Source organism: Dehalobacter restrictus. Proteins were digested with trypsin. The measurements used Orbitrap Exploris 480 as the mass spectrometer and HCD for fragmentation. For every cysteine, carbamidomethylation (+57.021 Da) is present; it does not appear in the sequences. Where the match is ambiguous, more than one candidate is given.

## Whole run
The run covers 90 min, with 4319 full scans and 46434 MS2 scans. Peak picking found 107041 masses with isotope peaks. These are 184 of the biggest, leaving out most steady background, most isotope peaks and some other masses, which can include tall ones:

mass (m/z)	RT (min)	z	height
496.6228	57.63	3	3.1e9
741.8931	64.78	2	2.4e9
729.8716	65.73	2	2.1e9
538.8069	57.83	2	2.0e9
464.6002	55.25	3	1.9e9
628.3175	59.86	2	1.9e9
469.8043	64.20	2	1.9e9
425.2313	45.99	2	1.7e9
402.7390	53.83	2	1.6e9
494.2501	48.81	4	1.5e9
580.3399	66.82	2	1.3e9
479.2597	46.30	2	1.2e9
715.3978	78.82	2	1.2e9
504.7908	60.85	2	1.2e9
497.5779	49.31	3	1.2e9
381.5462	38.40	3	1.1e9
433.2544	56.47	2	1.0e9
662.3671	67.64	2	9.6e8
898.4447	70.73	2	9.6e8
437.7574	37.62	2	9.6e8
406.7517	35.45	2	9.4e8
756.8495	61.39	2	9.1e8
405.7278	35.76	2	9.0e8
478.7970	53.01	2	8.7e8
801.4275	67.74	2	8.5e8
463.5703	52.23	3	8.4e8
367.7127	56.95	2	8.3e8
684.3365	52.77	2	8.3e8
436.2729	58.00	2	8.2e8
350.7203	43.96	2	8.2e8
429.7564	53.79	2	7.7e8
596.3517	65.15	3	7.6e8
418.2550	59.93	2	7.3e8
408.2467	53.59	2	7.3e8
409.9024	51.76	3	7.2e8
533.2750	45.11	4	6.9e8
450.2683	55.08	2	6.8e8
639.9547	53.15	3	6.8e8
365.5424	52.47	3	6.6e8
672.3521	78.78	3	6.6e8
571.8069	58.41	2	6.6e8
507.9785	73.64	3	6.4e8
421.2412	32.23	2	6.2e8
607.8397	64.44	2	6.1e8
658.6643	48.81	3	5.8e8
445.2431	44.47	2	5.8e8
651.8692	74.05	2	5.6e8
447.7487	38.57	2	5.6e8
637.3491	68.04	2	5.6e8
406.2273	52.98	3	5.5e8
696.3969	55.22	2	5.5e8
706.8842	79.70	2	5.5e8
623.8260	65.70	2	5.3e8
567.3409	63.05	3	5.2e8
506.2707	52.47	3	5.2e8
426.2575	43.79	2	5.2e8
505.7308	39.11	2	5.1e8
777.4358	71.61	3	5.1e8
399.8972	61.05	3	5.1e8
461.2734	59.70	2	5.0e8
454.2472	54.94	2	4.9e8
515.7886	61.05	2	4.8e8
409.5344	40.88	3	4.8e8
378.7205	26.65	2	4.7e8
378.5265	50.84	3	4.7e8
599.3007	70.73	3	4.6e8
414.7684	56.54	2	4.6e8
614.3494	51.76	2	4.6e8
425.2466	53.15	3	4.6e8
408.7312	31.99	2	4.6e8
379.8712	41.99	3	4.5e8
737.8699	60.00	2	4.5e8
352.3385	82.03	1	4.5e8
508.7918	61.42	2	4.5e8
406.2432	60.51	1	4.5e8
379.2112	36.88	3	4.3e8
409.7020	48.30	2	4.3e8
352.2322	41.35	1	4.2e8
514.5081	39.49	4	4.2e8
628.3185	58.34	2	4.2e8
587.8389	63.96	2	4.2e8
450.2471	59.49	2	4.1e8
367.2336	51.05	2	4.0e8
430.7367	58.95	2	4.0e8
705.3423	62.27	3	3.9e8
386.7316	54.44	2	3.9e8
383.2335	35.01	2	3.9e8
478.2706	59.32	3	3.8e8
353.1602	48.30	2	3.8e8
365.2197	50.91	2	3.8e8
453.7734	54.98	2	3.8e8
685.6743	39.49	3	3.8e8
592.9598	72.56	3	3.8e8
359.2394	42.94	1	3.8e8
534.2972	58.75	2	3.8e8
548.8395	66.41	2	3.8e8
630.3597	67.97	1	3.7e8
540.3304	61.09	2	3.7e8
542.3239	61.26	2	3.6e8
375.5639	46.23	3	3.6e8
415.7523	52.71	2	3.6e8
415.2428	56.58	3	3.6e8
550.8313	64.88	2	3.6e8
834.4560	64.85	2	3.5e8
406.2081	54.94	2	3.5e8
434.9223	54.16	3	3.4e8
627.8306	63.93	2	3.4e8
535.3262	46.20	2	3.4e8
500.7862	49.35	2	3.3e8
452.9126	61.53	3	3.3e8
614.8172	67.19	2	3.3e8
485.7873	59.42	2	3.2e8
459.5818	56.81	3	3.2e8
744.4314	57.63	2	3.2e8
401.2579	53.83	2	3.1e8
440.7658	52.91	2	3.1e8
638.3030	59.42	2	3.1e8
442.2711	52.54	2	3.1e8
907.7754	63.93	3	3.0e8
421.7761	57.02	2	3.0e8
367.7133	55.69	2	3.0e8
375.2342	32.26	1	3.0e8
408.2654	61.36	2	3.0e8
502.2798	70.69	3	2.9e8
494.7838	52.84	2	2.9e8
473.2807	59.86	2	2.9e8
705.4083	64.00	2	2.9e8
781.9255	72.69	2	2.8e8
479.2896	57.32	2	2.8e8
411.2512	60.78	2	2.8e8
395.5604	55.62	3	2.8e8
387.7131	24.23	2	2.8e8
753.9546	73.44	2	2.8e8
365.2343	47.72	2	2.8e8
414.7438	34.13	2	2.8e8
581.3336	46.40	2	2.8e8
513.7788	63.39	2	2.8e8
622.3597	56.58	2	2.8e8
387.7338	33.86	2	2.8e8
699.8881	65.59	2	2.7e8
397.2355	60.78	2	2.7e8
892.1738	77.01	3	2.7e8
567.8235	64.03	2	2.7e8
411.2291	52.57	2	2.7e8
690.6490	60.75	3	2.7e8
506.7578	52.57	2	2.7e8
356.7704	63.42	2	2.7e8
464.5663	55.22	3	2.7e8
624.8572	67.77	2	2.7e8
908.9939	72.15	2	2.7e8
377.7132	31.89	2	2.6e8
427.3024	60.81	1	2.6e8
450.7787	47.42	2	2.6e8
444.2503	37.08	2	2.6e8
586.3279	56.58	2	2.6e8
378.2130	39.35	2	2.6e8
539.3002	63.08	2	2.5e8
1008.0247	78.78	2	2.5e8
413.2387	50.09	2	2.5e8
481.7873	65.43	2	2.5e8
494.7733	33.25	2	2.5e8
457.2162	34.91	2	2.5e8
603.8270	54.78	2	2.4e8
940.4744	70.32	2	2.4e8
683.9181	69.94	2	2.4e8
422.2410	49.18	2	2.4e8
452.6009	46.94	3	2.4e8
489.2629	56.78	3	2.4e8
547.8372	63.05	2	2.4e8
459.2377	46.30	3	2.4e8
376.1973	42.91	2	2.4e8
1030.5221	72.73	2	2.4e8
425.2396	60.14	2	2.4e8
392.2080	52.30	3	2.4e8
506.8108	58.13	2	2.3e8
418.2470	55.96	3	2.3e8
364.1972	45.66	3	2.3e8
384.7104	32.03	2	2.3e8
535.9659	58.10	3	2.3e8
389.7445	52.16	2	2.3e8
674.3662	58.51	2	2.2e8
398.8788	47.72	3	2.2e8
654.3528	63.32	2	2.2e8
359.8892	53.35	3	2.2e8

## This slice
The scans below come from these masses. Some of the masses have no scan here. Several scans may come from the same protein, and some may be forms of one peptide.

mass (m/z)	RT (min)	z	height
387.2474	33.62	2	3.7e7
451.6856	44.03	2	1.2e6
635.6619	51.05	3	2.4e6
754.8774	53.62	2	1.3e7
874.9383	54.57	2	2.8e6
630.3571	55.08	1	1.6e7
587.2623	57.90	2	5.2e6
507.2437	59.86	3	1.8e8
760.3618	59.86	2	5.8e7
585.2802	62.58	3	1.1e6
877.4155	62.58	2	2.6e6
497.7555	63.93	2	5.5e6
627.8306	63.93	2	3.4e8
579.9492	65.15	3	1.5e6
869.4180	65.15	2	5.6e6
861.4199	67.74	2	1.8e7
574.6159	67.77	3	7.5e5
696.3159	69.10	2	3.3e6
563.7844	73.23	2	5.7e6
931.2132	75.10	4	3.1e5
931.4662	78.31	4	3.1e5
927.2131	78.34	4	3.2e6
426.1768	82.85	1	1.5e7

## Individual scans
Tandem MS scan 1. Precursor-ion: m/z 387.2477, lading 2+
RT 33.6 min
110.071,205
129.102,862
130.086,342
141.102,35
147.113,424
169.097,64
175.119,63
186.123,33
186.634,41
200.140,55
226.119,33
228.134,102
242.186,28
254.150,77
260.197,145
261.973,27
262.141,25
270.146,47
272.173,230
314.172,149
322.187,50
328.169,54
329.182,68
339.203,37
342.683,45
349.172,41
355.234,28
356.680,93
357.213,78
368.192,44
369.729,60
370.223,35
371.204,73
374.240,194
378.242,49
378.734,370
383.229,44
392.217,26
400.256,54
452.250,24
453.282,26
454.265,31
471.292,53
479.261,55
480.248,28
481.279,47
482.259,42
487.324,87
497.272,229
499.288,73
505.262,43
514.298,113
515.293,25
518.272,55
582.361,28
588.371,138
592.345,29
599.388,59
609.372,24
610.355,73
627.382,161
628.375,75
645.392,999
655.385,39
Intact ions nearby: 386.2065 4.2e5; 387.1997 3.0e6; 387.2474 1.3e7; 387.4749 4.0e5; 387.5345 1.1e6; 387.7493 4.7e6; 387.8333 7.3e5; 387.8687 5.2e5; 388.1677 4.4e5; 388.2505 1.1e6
Fragment ions: 147.11 y1; 260.20 y2; 374.24 y3; 487.32 y4; 588.37 y5; 645.39 y6; 186.12 b2; 400.26 b4; 514.30 b5; 627.38 b6; 129.10 y1-H2O; 130.09 y1-NH3; 242.19 y2-H2O; 357.21 y3-NH3; 169.10 b2-NH3; 270.15 b3-NH3; 383.23 b4-NH3; 497.27 b5-NH3; 609.37 b6-H2O; 610.36 b6-NH3; 599.39 a6; 378.24 precursor-H2O^2; 378.73 precursor-NH3^2; 200.14 internal-IN-CO; 228.13 internal-IN; 329.18 internal-TIN
Proposed sequence: KGTINLK (very high)
Protein: Elongation factor G (fusA, A0A857DG05)

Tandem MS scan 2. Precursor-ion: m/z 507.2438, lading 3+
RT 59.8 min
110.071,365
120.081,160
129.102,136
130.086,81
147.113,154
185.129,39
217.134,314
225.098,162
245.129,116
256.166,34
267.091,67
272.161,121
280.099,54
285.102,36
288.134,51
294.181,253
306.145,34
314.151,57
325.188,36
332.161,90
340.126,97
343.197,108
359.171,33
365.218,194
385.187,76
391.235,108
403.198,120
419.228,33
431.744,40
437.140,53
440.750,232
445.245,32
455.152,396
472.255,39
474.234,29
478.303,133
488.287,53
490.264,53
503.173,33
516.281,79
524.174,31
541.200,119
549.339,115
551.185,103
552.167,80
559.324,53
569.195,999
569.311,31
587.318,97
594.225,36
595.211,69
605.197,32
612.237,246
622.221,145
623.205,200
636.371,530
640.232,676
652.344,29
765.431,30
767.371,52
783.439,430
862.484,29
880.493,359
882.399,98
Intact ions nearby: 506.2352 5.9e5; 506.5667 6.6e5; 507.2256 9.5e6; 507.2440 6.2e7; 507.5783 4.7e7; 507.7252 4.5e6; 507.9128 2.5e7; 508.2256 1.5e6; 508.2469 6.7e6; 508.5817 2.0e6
Fragment ions: 147.11 y1; 294.18 y2; 365.22 y3; 478.30 y4; 549.34 y5; 636.37 y6; 783.44 y7; 880.49 y8; 440.75 y8^2; 225.10 b2; 340.13 b3; 455.15 b4; 569.20 b5; 285.10 b5^2; 640.23 b6; 129.10 y1-H2O; 130.09 y1-NH3; 765.43 y7-H2O; 862.48 y8-H2O; 431.74 y8-H2O^2; 437.14 b4-H2O; 551.19 b5-H2O; 552.17 b5-NH3; 622.22 b6-H2O; 623.21 b6-NH3; 541.20 a5; 612.24 a6; 185.13 internal-AL; 217.13 internal-PF-CO; 245.13 internal-PF; 256.17 internal-ALA; 272.16 internal-SAL; 288.13 internal-FSA-H2O; 306.15 internal-FSA; 314.15 internal-PFS-H2O; 332.16 internal-PFS; 343.20 internal-SALA; 403.20 internal-APFS; 419.23 internal-FSAL; 516.28 internal-PFSAL; 587.32 internal-PFSALA; 110.07 immonium H; 120.08 immonium F
Proposed sequence: HSDDNAPFSALAFK (very high)
Protein: Elongation factor G (fusA, A0A857DG05)

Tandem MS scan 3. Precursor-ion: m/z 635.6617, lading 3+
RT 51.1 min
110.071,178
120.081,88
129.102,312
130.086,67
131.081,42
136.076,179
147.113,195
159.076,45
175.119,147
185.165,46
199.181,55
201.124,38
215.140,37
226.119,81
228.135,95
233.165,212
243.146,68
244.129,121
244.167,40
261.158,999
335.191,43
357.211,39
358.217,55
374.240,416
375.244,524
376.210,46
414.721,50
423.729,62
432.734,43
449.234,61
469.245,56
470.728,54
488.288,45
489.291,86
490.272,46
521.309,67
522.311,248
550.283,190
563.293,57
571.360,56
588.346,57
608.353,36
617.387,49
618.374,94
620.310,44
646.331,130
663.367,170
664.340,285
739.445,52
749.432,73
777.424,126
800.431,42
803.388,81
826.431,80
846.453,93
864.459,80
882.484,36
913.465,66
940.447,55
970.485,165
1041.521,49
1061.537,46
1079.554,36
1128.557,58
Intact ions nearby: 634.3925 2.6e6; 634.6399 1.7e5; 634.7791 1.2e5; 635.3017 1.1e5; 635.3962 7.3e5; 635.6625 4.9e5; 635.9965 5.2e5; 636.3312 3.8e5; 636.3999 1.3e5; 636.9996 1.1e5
Fragment ions: 147.11 y1; 335.19 y3; 449.23 y4; 550.28 y5; 663.37 y6; 826.43 y7; 913.47 y8; 970.49 y9; 1041.52 y10; 1128.56 y11; 563.29 b5; 664.34 b6; 777.42 b7; 864.46 b8; 432.73 b8^2; 1079.55 b11; 129.10 y1-H2O; 130.09 y1-NH3; 120.08 b2-NH3^2; 646.33 b6-H2O; 846.45 b8-H2O; 423.73 b8-H2O^2; 1061.54 b11-H2O; 749.43 a7; 136.08 immonium Y
Proposed sequence: RVYSGTLSAGSYITNSTK (very high)
Protein: Elongation factor G (fusA, A0A857DG05)

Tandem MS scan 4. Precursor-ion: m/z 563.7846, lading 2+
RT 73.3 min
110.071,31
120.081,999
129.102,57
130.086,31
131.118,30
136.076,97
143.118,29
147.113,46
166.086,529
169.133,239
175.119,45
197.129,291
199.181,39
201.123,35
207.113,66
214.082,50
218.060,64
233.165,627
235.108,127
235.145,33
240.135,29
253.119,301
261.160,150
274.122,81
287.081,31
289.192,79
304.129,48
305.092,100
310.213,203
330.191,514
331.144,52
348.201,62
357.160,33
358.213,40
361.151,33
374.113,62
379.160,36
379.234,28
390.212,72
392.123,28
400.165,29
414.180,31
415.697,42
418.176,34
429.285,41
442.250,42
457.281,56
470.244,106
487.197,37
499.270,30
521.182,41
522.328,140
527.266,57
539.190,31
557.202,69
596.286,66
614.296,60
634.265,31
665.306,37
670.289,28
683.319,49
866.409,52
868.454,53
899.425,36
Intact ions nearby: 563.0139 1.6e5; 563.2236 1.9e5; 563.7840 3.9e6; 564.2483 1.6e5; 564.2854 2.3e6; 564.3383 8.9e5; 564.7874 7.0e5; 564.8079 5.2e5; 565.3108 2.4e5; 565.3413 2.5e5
Fragment ions: 166.09 y1; 253.12 y2; 557.20 y5; 670.29 y6; 866.41 y8; 261.16 b2; 358.21 b3; 457.28 b4; 235.11 y2-H2O; 379.16 y4-H2O; 539.19 y5-H2O; 233.17 a2; 429.29 a4; 169.13 internal-PV-CO; 197.13 internal-PV; 218.06 internal-CG; 274.12 internal-LC; 287.08 internal-CGS-H2O; 305.09 internal-CGS; 310.21 internal-IPV; 331.14 internal-LCG; 392.12 internal-CGSS; 418.18 internal-LCGS; 470.24 internal-PVLC; 527.27 internal-PVLCG; 614.30 internal-PVLCGS; 120.08 immonium F
Proposed sequence: FIPVLCGSSF (very high)
Protein: Elongation factor G (fusA, A0A857DG05)

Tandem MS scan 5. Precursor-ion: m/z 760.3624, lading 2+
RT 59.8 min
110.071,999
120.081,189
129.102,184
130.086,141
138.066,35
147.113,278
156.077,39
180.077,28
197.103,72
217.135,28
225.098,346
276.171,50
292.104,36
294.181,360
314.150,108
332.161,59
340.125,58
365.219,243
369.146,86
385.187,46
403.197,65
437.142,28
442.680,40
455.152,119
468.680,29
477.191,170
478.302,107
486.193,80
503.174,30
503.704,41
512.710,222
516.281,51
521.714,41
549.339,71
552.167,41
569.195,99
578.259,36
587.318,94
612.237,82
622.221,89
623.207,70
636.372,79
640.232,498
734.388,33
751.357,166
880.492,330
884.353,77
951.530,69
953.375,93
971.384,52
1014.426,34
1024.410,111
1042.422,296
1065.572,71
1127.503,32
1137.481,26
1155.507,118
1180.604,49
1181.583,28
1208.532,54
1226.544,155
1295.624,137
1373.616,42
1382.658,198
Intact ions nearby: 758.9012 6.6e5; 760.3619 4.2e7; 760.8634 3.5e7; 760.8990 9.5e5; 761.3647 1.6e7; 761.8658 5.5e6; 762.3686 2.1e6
Same neutral mass as scan 2, at another charge and at about the same time. The peaks in common include that scan's b6, y1, y2, y3, y4, y5, y6 and y8.
Fragment ions: 147.11 y1; 294.18 y2; 365.22 y3; 478.30 y4; 549.34 y5; 636.37 y6; 880.49 y8; 951.53 y9; 1065.57 y10; 1180.60 y11; 1295.62 y12; 1382.66 y13; 225.10 b2; 340.13 b3; 455.15 b4; 569.20 b5; 640.23 b6; 369.15 b7^2; 884.35 b8; 442.68 b8^2; 971.38 b9; 486.19 b9^2; 1042.42 b10; 521.71 b10^2; 1155.51 b11; 578.26 b11^2; 1226.54 b12; 1373.62 b13; 129.10 y1-H2O; 130.09 y1-NH3; 276.17 y2-H2O; 437.14 b4-H2O; 552.17 b5-NH3; 622.22 b6-H2O; 623.21 b6-NH3; 953.38 b9-H2O; 477.19 b9-H2O^2; 1024.41 b10-H2O; 512.71 b10-H2O^2; 1208.53 b12-H2O; 197.10 a2; 612.24 a6; 1014.43 a10; 751.36 precursor-H2O^2; 314.15 internal-PFS-H2O; 332.16 internal-PFS; 403.20 internal-APFS; 516.28 internal-PFSAL; 587.32 internal-PFSALA; 110.07 immonium H; 120.08 immonium F
Proposed sequence: HSDDNAPFSALAFK (very high)
Protein: Elongation factor G (fusA, A0A857DG05)

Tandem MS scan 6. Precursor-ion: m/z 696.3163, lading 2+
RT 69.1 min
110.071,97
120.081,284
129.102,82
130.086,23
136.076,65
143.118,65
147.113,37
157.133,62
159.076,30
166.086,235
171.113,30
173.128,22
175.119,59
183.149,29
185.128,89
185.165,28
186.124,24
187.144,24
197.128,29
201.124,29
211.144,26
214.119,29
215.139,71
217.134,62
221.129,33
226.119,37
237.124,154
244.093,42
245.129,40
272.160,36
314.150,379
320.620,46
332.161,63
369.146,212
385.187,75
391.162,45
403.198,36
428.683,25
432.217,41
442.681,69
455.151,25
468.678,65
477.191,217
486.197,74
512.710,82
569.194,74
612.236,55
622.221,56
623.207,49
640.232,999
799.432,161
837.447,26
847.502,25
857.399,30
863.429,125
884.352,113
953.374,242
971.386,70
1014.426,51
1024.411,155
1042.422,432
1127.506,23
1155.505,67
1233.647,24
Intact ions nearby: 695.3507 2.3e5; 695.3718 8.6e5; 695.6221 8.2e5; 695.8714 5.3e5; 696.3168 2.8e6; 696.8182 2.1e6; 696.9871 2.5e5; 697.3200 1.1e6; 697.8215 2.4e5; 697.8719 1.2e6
Relative to scan 2, this peptide measures about 128.09 Da lighter. Recurring here: that scan's b4, b5 and b6. Moved by the same mass: scan 2's y2 to 166.09 (y1 here), y3 to 237.12 (y2 here).
Fragment ions: 166.09 y1; 237.12 y2; 455.15 b4; 569.19 b5; 640.23 b6; 320.62 b6^2; 369.15 b7^2; 884.35 b8; 442.68 b8^2; 971.39 b9; 486.20 b9^2; 1042.42 b10; 1155.51 b11; 622.22 b6-H2O; 623.21 b6-NH3; 953.37 b9-H2O; 477.19 b9-H2O^2; 1024.41 b10-H2O; 512.71 b10-H2O^2; 612.24 a6; 1014.43 a10; 1127.51 a11; 157.13 internal-AL-CO; 159.08 internal-SA; 185.13 internal-AL; 217.13 internal-PF-CO; 245.13 internal-PF; 272.16 internal-SAL; 314.15 internal-PFS-H2O; 332.16 internal-PFS; 403.20 internal-APFS; 110.07 immonium H; 120.08 immonium F
Proposed sequence: HSDDNAPFSALAF (very high)
Protein: Elongation factor G (fusA, A0A857DG05)

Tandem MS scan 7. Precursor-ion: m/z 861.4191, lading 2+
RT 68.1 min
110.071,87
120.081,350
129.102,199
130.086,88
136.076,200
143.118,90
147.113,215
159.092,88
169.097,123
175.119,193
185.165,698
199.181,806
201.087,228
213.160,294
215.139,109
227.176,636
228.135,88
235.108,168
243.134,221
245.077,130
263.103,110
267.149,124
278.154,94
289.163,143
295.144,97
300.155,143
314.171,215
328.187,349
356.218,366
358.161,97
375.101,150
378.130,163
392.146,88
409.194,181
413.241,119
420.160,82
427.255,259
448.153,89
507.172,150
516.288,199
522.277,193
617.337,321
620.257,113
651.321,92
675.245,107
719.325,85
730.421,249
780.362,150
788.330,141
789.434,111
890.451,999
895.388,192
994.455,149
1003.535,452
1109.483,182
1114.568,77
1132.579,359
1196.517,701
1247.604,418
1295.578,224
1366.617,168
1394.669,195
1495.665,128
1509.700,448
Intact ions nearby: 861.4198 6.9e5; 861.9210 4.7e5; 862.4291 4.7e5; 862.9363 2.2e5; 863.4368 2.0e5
Fragment ions: 147.11 y1; 278.15 y2; 409.19 y3; 522.28 y4; 651.32 y5; 780.36 y6; 895.39 y7; 994.46 y8; 1109.48 y9; 1196.52 y10; 1295.58 y11; 1366.62 y12; 1495.67 y13; 227.18 b2; 356.22 b3; 427.26 b4; 129.10 y1-H2O; 130.09 y1-NH3; 199.18 a2; 300.16 internal-EAV; 314.17 internal-LEA; 413.24 internal-LEAV
Proposed sequence: LLEAVSDVDEELMMK (very high)
Protein: Elongation factor G (fusA, A0A857DG05)

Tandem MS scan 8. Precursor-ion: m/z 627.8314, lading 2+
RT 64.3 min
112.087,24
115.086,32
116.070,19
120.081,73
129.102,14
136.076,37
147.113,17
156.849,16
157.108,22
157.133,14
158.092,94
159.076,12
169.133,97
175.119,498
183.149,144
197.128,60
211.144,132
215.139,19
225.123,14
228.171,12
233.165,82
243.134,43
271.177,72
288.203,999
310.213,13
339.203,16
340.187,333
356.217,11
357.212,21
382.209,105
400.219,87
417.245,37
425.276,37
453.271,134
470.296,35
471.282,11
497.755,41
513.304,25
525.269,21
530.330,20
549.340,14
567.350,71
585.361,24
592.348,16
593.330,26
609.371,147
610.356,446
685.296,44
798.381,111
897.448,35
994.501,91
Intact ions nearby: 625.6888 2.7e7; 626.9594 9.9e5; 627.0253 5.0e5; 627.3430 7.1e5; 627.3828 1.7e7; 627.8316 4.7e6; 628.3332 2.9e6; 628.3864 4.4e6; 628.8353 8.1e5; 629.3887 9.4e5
Against scan 4, the neutral mass is about 128.09 Da heavier. Moved by the same mass: scan 4's y5 to 685.30 (y6 here), y6 to 798.38 (y7 here), y8 to 994.50 (y9 here).
Fragment ions: 147.11 y1; 525.27 y5; 685.30 y6; 798.38 y7; 897.45 y8; 994.50 y9; 497.76 y9^2; 129.10 y1-H2O; 233.17 a2; 120.08 immonium F
Proposed sequence: FIPVLCGSSFK (high)
Protein: Elongation factor G (fusA, A0A857DG05)

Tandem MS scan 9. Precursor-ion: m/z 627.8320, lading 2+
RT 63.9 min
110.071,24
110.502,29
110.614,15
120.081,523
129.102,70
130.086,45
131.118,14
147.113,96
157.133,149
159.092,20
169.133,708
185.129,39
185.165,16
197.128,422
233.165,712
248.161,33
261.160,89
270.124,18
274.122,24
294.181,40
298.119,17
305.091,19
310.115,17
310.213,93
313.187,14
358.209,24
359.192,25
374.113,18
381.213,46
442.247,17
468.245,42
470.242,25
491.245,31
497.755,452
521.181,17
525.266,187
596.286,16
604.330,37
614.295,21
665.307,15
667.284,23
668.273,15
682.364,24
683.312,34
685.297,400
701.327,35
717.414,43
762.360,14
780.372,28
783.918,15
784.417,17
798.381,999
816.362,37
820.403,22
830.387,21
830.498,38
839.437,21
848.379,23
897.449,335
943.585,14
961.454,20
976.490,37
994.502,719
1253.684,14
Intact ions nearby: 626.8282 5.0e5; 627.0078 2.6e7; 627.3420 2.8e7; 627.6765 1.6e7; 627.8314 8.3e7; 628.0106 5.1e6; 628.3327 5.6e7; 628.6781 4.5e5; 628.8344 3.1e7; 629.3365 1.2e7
Same precursor as scan 8 and at about the same time. Recurring here: scan 8's y1, y5, y6, y7, y8, y9 and y9^2.
Fragment ions: 147.11 y1; 294.18 y2; 381.21 y3; 468.25 y4; 525.27 y5; 685.30 y6; 798.38 y7; 897.45 y8; 994.50 y9; 497.76 y9^2; 261.16 b2; 358.21 b3; 129.10 y1-H2O; 130.09 y1-NH3; 667.28 y6-H2O; 668.27 y6-NH3; 780.37 y7-H2O; 976.49 y9-H2O; 233.17 a2; 169.13 internal-PV-CO; 197.13 internal-PV; 274.12 internal-LC; 305.09 internal-CGS; 310.21 internal-IPV; 470.24 internal-PVLC; 614.30 internal-PVLCGS; 120.08 immonium F
Proposed sequence: FIPVLCGSSFK (very high)
Protein: Elongation factor G (fusA, A0A857DG05)
Further peaks fit a co-eluting peptide: ALQWQGDHLLILDQTK/3 at m/z 627.01, with 185.13 b2; 248.16 y2; 313.19 b3; 491.25 y4; 604.33 y5; 717.41 y6; 830.50 y7; 943.59 y8

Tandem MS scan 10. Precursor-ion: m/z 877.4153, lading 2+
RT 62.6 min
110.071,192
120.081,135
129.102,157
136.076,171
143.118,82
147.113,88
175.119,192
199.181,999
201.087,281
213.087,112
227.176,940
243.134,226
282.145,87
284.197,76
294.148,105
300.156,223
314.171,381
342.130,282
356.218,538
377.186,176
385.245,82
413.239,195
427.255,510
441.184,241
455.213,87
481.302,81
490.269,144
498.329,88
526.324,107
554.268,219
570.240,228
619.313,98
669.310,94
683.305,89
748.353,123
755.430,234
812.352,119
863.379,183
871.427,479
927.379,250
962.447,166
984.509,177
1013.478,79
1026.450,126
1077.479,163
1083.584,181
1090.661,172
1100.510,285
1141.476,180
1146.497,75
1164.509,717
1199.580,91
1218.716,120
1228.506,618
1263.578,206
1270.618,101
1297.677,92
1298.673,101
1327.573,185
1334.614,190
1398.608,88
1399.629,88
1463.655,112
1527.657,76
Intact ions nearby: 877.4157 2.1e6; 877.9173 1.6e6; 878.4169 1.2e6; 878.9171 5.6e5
Relative to scan 7, this peptide measures about 31.99 Da heavier. Shared peaks include that scan's b2, b3, b4 and y1. Moved by the same mass: that scan's y3 to 441.18, y4 to 554.27, y5 to 683.31, y6 to 812.35, y7 to 927.38.
Fragment ions: 147.11 y1; 294.15 y2; 441.18 y3; 554.27 y4; 683.31 y5; 812.35 y6; 927.38 y7; 1026.45 y8; 1141.48 y9; 1228.51 y10; 1327.57 y11; 1398.61 y12; 1527.66 y13; 227.18 b2; 356.22 b3; 427.26 b4; 526.32 b5; 129.10 y1-H2O; 377.19 y3-CH4SO; 490.27 y4-CH4SO; 619.31 y5-CH4SO; 748.35 y6-CH4SO; 863.38 y7-CH4SO; 962.45 y8-CH4SO; 1077.48 y9-CH4SO; 1164.51 y10-CH4SO; 1263.58 y11-CH4SO; 1334.61 y12-CH4SO; 1463.66 y13-CH4SO; 199.18 a2; 498.33 a5; 201.09 internal-EA; 243.13 internal-LE; 282.15 internal-EAV-H2O; 300.16 internal-EAV; 314.17 internal-LEA; 413.24 internal-LEAV
Proposed sequence: LLEAVSDVDEELM[+15.9949]M[+15.9949]K (very high)
Protein: Elongation factor G (fusA, A0A857DG05)

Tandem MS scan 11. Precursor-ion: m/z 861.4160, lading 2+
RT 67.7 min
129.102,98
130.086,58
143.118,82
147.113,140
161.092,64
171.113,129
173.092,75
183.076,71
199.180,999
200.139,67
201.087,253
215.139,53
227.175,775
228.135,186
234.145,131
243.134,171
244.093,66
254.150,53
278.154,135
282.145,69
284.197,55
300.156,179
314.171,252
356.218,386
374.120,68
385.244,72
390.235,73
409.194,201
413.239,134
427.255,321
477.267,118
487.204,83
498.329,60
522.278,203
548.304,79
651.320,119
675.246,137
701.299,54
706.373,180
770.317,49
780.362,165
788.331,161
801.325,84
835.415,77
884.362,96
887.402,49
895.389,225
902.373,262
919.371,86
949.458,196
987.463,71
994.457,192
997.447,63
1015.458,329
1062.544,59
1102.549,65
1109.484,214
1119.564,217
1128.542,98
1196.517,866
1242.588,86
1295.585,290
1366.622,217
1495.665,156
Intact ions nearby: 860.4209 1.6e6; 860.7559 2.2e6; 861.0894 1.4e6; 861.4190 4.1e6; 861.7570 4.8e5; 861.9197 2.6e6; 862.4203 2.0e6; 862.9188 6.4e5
The same precursor as scan 7 and at about the same time. The peaks in common include that scan's y6, y7, y8, y9, y10, y11, y12 and y13.
Fragment ions: 147.11 y1; 278.15 y2; 409.19 y3; 522.28 y4; 651.32 y5; 780.36 y6; 895.39 y7; 994.46 y8; 1109.48 y9; 1196.52 y10; 1295.59 y11; 1366.62 y12; 1495.67 y13; 227.18 b2; 356.22 b3; 427.26 b4; 129.10 y1-H2O; 130.09 y1-NH3; 199.18 a2; 143.12 internal-AV-CO; 171.11 internal-AV; 173.09 internal-EA-CO; 183.08 internal-EA-H2O; 201.09 internal-EA; 215.14 internal-LE-CO; 243.13 internal-LE; 282.15 internal-EAV-H2O; 300.16 internal-EAV; 314.17 internal-LEA; 374.12 internal-DEE; 413.24 internal-LEAV; 487.20 internal-DEEL
Proposed sequence: LLEAVSDVDEELMMK (high)
Protein: Elongation factor G (fusA, A0A857DG05)

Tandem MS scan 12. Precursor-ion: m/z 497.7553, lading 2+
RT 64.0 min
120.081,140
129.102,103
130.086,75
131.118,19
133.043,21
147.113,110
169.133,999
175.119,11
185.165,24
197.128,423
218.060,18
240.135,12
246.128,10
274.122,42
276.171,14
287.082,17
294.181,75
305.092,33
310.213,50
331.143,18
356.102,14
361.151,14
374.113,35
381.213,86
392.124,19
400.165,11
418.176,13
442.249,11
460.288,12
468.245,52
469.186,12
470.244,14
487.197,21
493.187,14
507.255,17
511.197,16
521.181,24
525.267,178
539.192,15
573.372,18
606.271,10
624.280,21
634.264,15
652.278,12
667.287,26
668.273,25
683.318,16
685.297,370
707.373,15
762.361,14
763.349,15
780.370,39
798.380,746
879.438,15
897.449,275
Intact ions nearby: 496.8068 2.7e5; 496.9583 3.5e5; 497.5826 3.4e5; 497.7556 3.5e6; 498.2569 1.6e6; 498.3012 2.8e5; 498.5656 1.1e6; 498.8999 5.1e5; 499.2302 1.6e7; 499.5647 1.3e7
Against scan 8, this peptide measures about 260.15 Da lighter. The two peak together, so the shorter may have broken off the longer in the ion source. Shared peaks include that scan's y1, y5, y6, y7 and y8.
Fragment ions: 147.11 y1; 294.18 y2; 381.21 y3; 468.25 y4; 525.27 y5; 685.30 y6; 798.38 y7; 897.45 y8; 197.13 b2; 310.21 b3; 470.24 b4; 129.10 y1-H2O; 130.09 y1-NH3; 276.17 y2-H2O; 507.26 y5-H2O; 667.29 y6-H2O; 668.27 y6-NH3; 780.37 y7-H2O; 879.44 y8-H2O; 683.32 b7-H2O; 169.13 a2; 442.25 a4; 218.06 internal-CG; 246.13 internal-LC-CO; 274.12 internal-LC; 287.08 internal-CGS-H2O; 305.09 internal-CGS; 331.14 internal-LCG; 392.12 internal-CGSS; 418.18 internal-LCGS; 120.08 immonium F; 133.04 immonium C(cam)
Proposed sequence: PVLCGSSFK (very high)
Protein: Elongation factor G (fusA, A0A857DG05)

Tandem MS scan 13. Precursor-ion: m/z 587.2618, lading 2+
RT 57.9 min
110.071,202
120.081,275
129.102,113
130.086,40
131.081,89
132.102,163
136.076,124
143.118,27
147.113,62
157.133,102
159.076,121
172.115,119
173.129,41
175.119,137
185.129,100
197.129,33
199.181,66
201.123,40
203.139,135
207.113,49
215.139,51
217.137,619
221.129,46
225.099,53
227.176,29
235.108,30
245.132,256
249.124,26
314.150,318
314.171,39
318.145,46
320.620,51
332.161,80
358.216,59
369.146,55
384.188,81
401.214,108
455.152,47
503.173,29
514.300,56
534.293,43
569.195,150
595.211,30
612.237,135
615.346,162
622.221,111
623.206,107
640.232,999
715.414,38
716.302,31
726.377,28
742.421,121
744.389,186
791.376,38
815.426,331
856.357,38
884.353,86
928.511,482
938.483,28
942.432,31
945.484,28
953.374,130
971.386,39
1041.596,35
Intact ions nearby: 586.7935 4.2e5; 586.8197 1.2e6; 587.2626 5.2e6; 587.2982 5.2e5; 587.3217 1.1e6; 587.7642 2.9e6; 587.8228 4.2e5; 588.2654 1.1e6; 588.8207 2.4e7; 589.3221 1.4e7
Compared with scan 6, this peptide measures about 218.11 Da lighter. Shared peaks include scan 6's b4, b5, b6, b6^2, b7^2, b8 and b9.
Fragment ions: 132.10 y1; 203.14 y2; 534.29 y5; 225.10 b2; 455.15 b4; 569.20 b5; 640.23 b6; 320.62 b6^2; 369.15 b7^2; 884.35 b8; 971.39 b9; 185.13 y2-H2O; 622.22 b6-H2O; 623.21 b6-NH3; 953.37 b9-H2O; 612.24 a6; 856.36 a8; 314.15 internal-PFS-H2O; 332.16 internal-PFS; 110.07 immonium H; 120.08 immonium F
Proposed sequence: HSDDNAPFSAL (very high)
Protein: Elongation factor G (fusA, A0A857DG05)

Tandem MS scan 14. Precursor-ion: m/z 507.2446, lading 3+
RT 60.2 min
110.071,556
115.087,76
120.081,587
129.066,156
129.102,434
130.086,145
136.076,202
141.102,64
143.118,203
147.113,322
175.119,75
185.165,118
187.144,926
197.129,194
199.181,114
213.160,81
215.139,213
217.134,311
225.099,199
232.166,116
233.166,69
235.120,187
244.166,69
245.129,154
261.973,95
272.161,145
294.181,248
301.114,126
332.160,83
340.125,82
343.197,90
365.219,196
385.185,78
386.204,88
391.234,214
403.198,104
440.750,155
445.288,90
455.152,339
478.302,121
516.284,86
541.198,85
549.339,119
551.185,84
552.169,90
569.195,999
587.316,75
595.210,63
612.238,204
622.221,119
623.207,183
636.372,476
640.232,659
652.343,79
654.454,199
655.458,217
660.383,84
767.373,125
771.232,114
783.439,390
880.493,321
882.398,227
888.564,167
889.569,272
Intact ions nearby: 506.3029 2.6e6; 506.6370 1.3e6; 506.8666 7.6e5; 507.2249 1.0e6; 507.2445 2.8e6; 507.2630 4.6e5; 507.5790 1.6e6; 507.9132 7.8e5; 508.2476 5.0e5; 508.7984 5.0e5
The same neutral mass as scan 5, at another charge and at about the same time. Shared peaks include scan 5's b6, y1, y2, y3, y4, y5, y6 and y8.
Fragment ions: 147.11 y1; 294.18 y2; 365.22 y3; 478.30 y4; 549.34 y5; 636.37 y6; 783.44 y7; 880.49 y8; 440.75 y8^2; 225.10 b2; 340.13 b3; 455.15 b4; 569.20 b5; 640.23 b6; 129.10 y1-H2O; 130.09 y1-NH3; 551.19 b5-H2O; 552.17 b5-NH3; 622.22 b6-H2O; 623.21 b6-NH3; 541.20 a5; 612.24 a6; 217.13 internal-PF-CO; 245.13 internal-PF; 272.16 internal-SAL; 301.11 internal-DNA; 332.16 internal-PFS; 343.20 internal-SALA; 403.20 internal-APFS; 516.28 internal-PFSAL; 587.32 internal-PFSALA; 110.07 immonium H; 120.08 immonium F
Proposed sequence: HSDDNAPFSALAFK (very high)
Protein: Elongation factor G (fusA, A0A857DG05)

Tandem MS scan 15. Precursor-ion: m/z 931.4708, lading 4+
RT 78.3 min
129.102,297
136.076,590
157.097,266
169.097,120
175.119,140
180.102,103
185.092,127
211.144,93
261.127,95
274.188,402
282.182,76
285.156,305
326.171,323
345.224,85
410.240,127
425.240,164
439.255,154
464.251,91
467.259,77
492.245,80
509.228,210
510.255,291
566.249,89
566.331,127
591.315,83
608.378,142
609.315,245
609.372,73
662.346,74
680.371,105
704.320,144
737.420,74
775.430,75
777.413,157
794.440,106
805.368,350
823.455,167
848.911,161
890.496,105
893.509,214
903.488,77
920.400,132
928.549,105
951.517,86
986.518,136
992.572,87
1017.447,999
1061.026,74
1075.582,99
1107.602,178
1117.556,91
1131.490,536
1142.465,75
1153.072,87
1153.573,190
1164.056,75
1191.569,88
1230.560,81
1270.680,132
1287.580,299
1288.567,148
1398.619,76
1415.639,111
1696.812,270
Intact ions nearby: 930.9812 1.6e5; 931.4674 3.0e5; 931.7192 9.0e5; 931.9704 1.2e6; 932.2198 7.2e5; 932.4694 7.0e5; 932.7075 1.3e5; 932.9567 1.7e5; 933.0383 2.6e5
Fragment ions: 175.12 y1; 274.19 y2; 704.32 y6; 805.37 y7; 920.40 y8; 1017.45 y9; 509.23 y9^2; 1131.49 y10; 566.25 y10^2; 1230.56 y11; 1287.58 y12; 1415.64 y13; 1696.81 y16; 848.91 y16^2; 1061.03 y20^2; 1153.07 y22^2; 157.10 b2; 285.16 b3; 608.38 b6; 794.44 b8; 893.51 b9; 992.57 b10; 1107.60 b11; 1398.62 y13-NH3; 777.41 b8-NH3; 129.10 a2; 169.10 internal-PA; 185.09 internal-PS; 211.14 internal-PL; 282.18 internal-PAI; 326.17 internal-PLD; 410.24 internal-PAIQ; 425.24 internal-PLDV; 439.26 internal-PLLD; 467.26 internal-PAIQG; 510.26 internal-PSPLD; 566.33 internal-PAIQGV; 136.08 immonium Y; 1153.57 y22^2+i
Proposed sequence: GVQPLLDAVVDYM[+15.9949]PSPLDVPAIQGVNPDTGEEDVR isolated at M+1 (high)
Protein: Elongation factor G (fusA, A0A857DG05)

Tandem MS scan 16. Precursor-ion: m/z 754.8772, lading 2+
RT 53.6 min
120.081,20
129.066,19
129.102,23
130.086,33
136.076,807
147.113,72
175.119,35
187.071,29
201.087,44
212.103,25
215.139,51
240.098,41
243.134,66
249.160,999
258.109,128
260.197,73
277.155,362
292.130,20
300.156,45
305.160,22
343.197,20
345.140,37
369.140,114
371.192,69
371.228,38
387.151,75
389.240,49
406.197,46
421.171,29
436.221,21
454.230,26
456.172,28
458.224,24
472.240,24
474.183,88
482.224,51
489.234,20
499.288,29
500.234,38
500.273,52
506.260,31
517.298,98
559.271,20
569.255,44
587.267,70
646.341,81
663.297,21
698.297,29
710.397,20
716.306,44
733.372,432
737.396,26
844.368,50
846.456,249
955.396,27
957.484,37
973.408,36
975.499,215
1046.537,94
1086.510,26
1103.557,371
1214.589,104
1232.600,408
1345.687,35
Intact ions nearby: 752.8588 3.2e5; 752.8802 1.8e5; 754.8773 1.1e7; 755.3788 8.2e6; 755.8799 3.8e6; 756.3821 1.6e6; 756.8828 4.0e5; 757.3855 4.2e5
Fragment ions: 147.11 y1; 260.20 y2; 389.24 y3; 517.30 y4; 646.34 y5; 733.37 y6; 846.46 y7; 975.50 y8; 1046.54 y9; 1103.56 y10; 1232.60 y11; 1345.69 y12; 277.16 b2; 406.20 b3; 663.30 b6; 129.10 y1-H2O; 130.09 y1-NH3; 371.23 y3-H2O; 499.29 y4-H2O; 500.27 y4-NH3; 957.48 y8-H2O; 1214.59 y11-H2O; 249.16 a2; 129.07 internal-GA; 187.07 internal-EG; 201.09 internal-AE; 215.14 internal-LE-CO; 240.10 internal-EQ-H2O; 243.13 internal-LE; 258.11 internal-EQ; 300.16 internal-LEG; 345.14 internal-SEQ; 369.14 internal-EQE-H2O; 371.19 internal-QEI; 387.15 internal-EQE; 458.22 internal-ISEQ; 474.18 internal-SEQE; 500.23 internal-EQEI; 136.08 immonium Y
Proposed sequence: YLEGAEISEQEIK (very high)
Protein: Elongation factor G (fusA, A0A857DG05)

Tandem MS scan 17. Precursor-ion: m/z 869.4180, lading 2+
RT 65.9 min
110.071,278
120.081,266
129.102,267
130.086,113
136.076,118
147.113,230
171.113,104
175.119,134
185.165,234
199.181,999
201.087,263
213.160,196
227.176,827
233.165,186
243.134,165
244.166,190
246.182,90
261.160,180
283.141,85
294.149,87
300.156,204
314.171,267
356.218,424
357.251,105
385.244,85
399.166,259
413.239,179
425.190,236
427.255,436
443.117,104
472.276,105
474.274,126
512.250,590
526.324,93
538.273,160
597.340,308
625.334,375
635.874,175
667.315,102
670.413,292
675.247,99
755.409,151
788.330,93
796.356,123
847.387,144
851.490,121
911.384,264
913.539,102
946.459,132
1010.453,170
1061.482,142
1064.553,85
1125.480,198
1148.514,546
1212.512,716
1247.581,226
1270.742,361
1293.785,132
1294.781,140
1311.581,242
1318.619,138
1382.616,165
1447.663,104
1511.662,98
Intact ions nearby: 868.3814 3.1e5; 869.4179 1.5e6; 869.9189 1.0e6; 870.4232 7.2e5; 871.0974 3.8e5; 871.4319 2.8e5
Against scan 10, this peptide measures about 15.99 Da lighter. Shared peaks include that scan's b2, b3, b4, b5, y1 and y2. Shifted by that mass: that scan's y3 to 425.19, y4 to 538.27, y5 to 667.32, y6 to 796.36, y7 to 911.38.
Fragment ions: 147.11 y1; 294.15 y2; 425.19 y3; 538.27 y4; 667.32 y5; 796.36 y6; 911.38 y7; 1010.45 y8; 1125.48 y9; 1212.51 y10; 1311.58 y11; 1382.62 y12; 1511.66 y13; 227.18 b2; 356.22 b3; 427.26 b4; 526.32 b5; 129.10 y1-H2O; 130.09 y1-NH3; 474.27 y4-CH4SO; 847.39 y7-CH4SO; 946.46 y8-CH4SO; 1061.48 y9-CH4SO; 1148.51 y10-CH4SO; 1247.58 y11-CH4SO; 1318.62 y12-CH4SO; 1447.66 y13-CH4SO; 199.18 a2; 300.16 internal-EAV; 314.17 internal-LEA; 413.24 internal-LEAV
Proposed sequence: LLEAVSDVDEELMM[+15.9949]K (high)
Protein: Elongation factor G (fusA, A0A857DG05)

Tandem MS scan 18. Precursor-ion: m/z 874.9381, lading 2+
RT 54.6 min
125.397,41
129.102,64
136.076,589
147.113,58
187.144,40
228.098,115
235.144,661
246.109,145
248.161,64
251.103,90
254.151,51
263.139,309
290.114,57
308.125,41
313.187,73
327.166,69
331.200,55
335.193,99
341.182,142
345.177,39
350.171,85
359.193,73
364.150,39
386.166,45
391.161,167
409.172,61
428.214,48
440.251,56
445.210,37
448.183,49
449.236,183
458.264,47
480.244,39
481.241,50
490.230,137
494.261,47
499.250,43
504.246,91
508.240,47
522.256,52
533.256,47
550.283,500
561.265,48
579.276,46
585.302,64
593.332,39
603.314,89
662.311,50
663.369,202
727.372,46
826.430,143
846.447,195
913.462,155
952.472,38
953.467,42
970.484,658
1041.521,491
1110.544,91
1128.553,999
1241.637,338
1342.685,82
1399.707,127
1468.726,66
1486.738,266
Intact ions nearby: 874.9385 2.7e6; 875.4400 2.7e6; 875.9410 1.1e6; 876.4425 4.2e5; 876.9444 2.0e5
Against scan 3, the neutral mass is about 156.10 Da lighter. Recurring here: scan 3's y4, y5, y6, y7, y8, y9, y10 and y11. Moved by the same mass: scan 3's b6 to 508.24 (b5 here).
Fragment ions: 147.11 y1; 248.16 y2; 335.19 y3; 449.24 y4; 550.28 y5; 663.37 y6; 826.43 y7; 913.46 y8; 970.48 y9; 1041.52 y10; 1128.55 y11; 1241.64 y12; 1342.69 y13; 1399.71 y14; 1486.74 y15; 263.14 b2; 350.17 b3; 508.24 b5; 129.10 y1-H2O; 533.26 y5-NH3; 952.47 y9-H2O; 1110.54 y11-H2O; 1468.73 y15-H2O; 490.23 b5-H2O; 603.31 b6-H2O; 235.14 a2; 480.24 a5; 228.10 internal-SGT-H2O; 246.11 internal-SGT; 251.10 internal-YS; 290.11 internal-YSG-H2O; 308.13 internal-YSG; 359.19 internal-SGTL; 409.17 internal-YSGT; 136.08 immonium Y; 953.47 y9-H2O+i
Proposed sequence: VYSGTLSAGSYITNSTK (very high)
Protein: Elongation factor G (fusA, A0A857DG05)

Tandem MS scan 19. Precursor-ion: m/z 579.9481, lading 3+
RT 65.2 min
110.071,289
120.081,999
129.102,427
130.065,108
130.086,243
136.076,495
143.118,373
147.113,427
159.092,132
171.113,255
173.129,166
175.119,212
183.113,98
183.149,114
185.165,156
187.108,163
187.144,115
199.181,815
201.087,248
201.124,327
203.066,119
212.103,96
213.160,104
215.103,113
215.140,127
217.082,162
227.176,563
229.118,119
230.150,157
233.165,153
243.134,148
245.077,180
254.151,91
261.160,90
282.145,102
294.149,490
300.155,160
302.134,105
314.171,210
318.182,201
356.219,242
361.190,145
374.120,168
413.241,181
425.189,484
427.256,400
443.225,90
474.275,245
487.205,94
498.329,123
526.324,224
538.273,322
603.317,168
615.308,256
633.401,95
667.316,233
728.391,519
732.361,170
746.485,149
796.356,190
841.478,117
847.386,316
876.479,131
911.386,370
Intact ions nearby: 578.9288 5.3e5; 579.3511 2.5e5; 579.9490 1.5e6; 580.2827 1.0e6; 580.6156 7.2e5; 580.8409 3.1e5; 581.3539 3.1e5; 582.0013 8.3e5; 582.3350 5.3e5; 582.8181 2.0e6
The same neutral mass as scan 17, at another charge. Shared peaks include scan 17's b5, y1, y2, y3, y4, y5, y6 and y7.
Fragment ions: 147.11 y1; 294.15 y2; 425.19 y3; 538.27 y4; 667.32 y5; 796.36 y6; 911.39 y7; 227.18 b2; 356.22 b3; 427.26 b4; 526.32 b5; 129.10 y1-H2O; 130.09 y1-NH3; 230.15 y2-CH4SO; 361.19 y3-CH4SO; 474.28 y4-CH4SO; 603.32 y5-CH4SO; 732.36 y6-CH4SO; 847.39 y7-CH4SO; 199.18 a2; 498.33 a5; 282.15 internal-EAV-H2O; 300.16 internal-EAV; 302.13 internal-VSD; 314.17 internal-LEA; 374.12 internal-DEE; 413.24 internal-LEAV; 487.21 internal-DEEL
Proposed sequence: LLEAVSDVDEELMM[+15.9949]K (high)
Protein: Elongation factor G (fusA, A0A857DG05)

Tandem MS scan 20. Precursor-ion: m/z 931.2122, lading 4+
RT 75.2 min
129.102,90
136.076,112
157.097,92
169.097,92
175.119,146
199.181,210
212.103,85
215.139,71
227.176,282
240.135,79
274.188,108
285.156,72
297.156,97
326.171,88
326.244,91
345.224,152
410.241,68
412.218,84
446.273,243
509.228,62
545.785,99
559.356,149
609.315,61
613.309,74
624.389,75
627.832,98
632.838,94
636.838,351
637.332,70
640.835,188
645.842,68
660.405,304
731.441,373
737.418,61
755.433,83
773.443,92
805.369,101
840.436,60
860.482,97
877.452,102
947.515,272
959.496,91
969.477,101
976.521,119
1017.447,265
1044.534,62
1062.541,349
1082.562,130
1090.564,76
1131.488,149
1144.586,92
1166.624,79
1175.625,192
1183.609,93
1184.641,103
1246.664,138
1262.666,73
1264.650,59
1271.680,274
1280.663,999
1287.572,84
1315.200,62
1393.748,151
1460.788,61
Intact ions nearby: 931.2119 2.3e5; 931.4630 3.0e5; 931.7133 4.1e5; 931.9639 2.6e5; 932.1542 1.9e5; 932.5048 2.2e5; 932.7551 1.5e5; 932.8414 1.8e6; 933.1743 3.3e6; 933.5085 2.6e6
Fragment ions: 175.12 y1; 274.19 y2; 805.37 y7; 1017.45 y9; 509.23 y9^2; 1131.49 y10; 1287.57 y12; 157.10 b2; 285.16 b3; 129.10 a2; 136.08 immonium Y
Proposed sequence: GVQPLLDAVVDYM[+15.9949]PSPLDVPAIQGVNPDTGEEDVR (low)
Protein: Elongation factor G (fusA, A0A857DG05), if the peptide is right

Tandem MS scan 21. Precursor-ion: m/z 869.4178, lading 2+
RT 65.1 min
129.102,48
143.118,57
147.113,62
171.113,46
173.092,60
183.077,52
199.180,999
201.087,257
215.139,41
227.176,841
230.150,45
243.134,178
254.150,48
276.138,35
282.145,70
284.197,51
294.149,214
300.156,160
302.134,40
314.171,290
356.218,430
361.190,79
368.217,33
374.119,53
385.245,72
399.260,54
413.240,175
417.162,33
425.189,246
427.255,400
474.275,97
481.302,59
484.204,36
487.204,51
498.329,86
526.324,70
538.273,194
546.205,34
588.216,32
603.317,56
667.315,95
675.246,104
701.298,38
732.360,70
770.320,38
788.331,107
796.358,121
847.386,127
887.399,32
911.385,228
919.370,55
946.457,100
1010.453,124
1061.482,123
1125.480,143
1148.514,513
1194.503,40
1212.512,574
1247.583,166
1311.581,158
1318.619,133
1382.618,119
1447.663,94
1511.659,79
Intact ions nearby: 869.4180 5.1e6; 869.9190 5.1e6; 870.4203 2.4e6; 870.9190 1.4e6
The same precursor as scan 17. Shared peaks include scan 17's y6, y7, y8, y9, y10, y11, y12 and y13.
Fragment ions: 147.11 y1; 294.15 y2; 425.19 y3; 538.27 y4; 667.32 y5; 796.36 y6; 911.39 y7; 1010.45 y8; 1125.48 y9; 1212.51 y10; 1311.58 y11; 1382.62 y12; 1511.66 y13; 227.18 b2; 356.22 b3; 427.26 b4; 526.32 b5; 129.10 y1-H2O; 230.15 y2-CH4SO; 276.14 y2-H2O; 361.19 y3-CH4SO; 474.28 y4-CH4SO; 603.32 y5-CH4SO; 732.36 y6-CH4SO; 847.39 y7-CH4SO; 946.46 y8-CH4SO; 1061.48 y9-CH4SO; 1148.51 y10-CH4SO; 1194.50 y10-H2O; 1247.58 y11-CH4SO; 1318.62 y12-CH4SO; 1447.66 y13-CH4SO; 199.18 a2; 399.26 a4; 498.33 a5; 143.12 internal-AV-CO; 171.11 internal-AV; 173.09 internal-EA-CO; 183.08 internal-EA-H2O; 201.09 internal-EA; 215.14 internal-LE-CO; 243.13 internal-LE; 282.15 internal-EAV-H2O; 300.16 internal-EAV; 302.13 internal-VSD; 314.17 internal-LEA; 374.12 internal-DEE; 413.24 internal-LEAV; 417.16 internal-SDVD; 487.20 internal-DEEL
Proposed sequence: LLEAVSDVDEELMM[+15.9949]K (very high)
Protein: Elongation factor G (fusA, A0A857DG05)

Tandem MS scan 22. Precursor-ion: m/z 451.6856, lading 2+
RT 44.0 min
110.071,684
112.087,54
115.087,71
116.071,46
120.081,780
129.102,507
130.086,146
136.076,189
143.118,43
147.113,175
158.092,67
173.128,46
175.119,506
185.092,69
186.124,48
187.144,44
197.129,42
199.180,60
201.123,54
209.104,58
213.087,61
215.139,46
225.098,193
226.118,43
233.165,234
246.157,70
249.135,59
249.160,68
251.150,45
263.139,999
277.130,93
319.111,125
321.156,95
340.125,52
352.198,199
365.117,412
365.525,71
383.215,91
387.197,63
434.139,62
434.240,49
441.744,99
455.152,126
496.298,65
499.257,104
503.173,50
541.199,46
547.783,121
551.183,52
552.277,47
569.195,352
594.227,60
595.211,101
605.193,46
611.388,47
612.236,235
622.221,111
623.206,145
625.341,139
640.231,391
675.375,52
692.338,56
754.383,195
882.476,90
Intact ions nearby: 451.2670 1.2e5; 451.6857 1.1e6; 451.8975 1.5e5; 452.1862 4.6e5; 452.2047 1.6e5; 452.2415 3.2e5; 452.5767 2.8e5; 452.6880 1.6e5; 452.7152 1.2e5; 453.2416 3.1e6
Relative to scan 13, this peptide measures about 271.15 Da lighter. Shared peaks include that scan's b2, b4, b5 and b6. Shifted by that mass: that scan's y5 to 263.14 (y2 here).
Fragment ions: 263.14 y2; 225.10 b2; 340.13 b3; 455.15 b4; 569.20 b5; 640.23 b6; 551.18 b5-H2O; 622.22 b6-H2O; 623.21 b6-NH3; 541.20 a5; 612.24 a6; 110.07 immonium H; 120.08 immonium F
Proposed sequence: HSDDNAPF (very high)
Protein: Elongation factor G (fusA, A0A857DG05)

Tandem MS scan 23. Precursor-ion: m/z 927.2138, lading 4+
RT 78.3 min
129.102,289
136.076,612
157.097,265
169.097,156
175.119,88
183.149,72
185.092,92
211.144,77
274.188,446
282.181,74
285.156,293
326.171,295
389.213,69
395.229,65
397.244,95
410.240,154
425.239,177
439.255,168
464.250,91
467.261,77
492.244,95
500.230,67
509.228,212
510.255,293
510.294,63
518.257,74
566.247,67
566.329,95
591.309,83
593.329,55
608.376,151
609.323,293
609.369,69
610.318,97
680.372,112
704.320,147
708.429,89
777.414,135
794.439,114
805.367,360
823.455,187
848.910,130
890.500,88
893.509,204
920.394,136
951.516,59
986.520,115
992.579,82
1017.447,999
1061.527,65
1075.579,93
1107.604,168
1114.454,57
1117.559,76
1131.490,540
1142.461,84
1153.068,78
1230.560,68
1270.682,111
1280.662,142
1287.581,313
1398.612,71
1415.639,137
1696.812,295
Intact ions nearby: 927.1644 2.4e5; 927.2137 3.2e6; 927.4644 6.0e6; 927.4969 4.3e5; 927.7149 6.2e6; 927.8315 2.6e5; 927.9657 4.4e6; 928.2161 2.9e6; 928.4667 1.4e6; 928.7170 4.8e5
Fragment ions: 175.12 y1; 274.19 y2; 389.21 y3; 518.26 y4; 704.32 y6; 805.37 y7; 920.39 y8; 1017.45 y9; 509.23 y9^2; 1131.49 y10; 566.25 y10^2; 1230.56 y11; 1287.58 y12; 1415.64 y13; 1696.81 y16; 848.91 y16^2; 1153.07 y22^2; 157.10 b2; 285.16 b3; 608.38 b6; 794.44 b8; 893.51 b9; 992.58 b10; 1107.60 b11; 1114.45 y10-NH3; 1398.61 y13-NH3; 777.41 b8-NH3; 129.10 a2; 169.10 internal-PA; 183.15 internal-PL-CO; 185.09 internal-PS; 211.14 internal-PL; 282.18 internal-PAI; 326.17 internal-PLD; 395.23 internal-PSPL; 410.24 internal-PAIQ; 425.24 internal-PLDV; 439.26 internal-PLLD; 467.26 internal-PAIQG; 510.26 internal-PSPLD; 510.29 internal-PLLDA; 566.33 internal-PAIQGV; 593.33 internal-PLDVPA; 609.32 internal-PSPLDV; 136.08 immonium Y
Proposed sequence: GVQPLLDAVVDYMPSPLDVPAIQGVNPDTGEEDVR (very high)
Protein: Elongation factor G (fusA, A0A857DG05)

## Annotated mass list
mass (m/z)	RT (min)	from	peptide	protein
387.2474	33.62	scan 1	KGTINLK	fusA
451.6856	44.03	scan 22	HSDDNAPF	fusA
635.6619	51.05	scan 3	RVYSGTLSAGSYITNSTK	fusA
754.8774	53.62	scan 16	YLEGAEISEQEIK	fusA
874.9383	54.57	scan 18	VYSGTLSAGSYITNSTK	fusA
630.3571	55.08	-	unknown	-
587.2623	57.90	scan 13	HSDDNAPFSAL	fusA
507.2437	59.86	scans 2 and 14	HSDDNAPFSALAFK	fusA
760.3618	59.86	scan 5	HSDDNAPFSALAFK	fusA
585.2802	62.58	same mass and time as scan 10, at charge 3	LLEAVSDVDEELM[+15.9949]M[+15.9949]K	fusA
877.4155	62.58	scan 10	LLEAVSDVDEELM[+15.9949]M[+15.9949]K	fusA
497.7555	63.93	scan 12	PVLCGSSFK	fusA
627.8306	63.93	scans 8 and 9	FIPVLCGSSFK	fusA
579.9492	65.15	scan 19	LLEAVSDVDEELMM[+15.9949]K	fusA
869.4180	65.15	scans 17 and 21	LLEAVSDVDEELMM[+15.9949]K	fusA
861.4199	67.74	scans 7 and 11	LLEAVSDVDEELMMK	fusA
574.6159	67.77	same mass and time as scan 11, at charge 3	LLEAVSDVDEELMMK	fusA
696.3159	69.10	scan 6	HSDDNAPFSALAF	fusA
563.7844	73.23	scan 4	FIPVLCGSSF	fusA
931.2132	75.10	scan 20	GVQPLLDAVVDYM[+15.9949]PSPLDVPAIQGVNPDTGEEDVR (uncertain)	fusA, if the peptide is right
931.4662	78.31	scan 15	GVQPLLDAVVDYM[+15.9949]PSPLDVPAIQGVNPDTGEEDVR isolated at M+1	fusA
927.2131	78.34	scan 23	GVQPLLDAVVDYMPSPLDVPAIQGVNPDTGEEDVR	fusA
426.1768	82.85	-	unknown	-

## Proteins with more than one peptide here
- Scans 1, 2, 3, 4, 5, 6, 7, 8, 9, 10, 11, 12, 13, 14, 15, 16, 17, 18, 19, 21, 22 and 23: 13 peptides of Elongation factor G (fusA, A0A857DG05). These scans cover residues 214-241, 246-263, 266-314 and 328-345 of its 692 residues. Scan 20 may belong here too.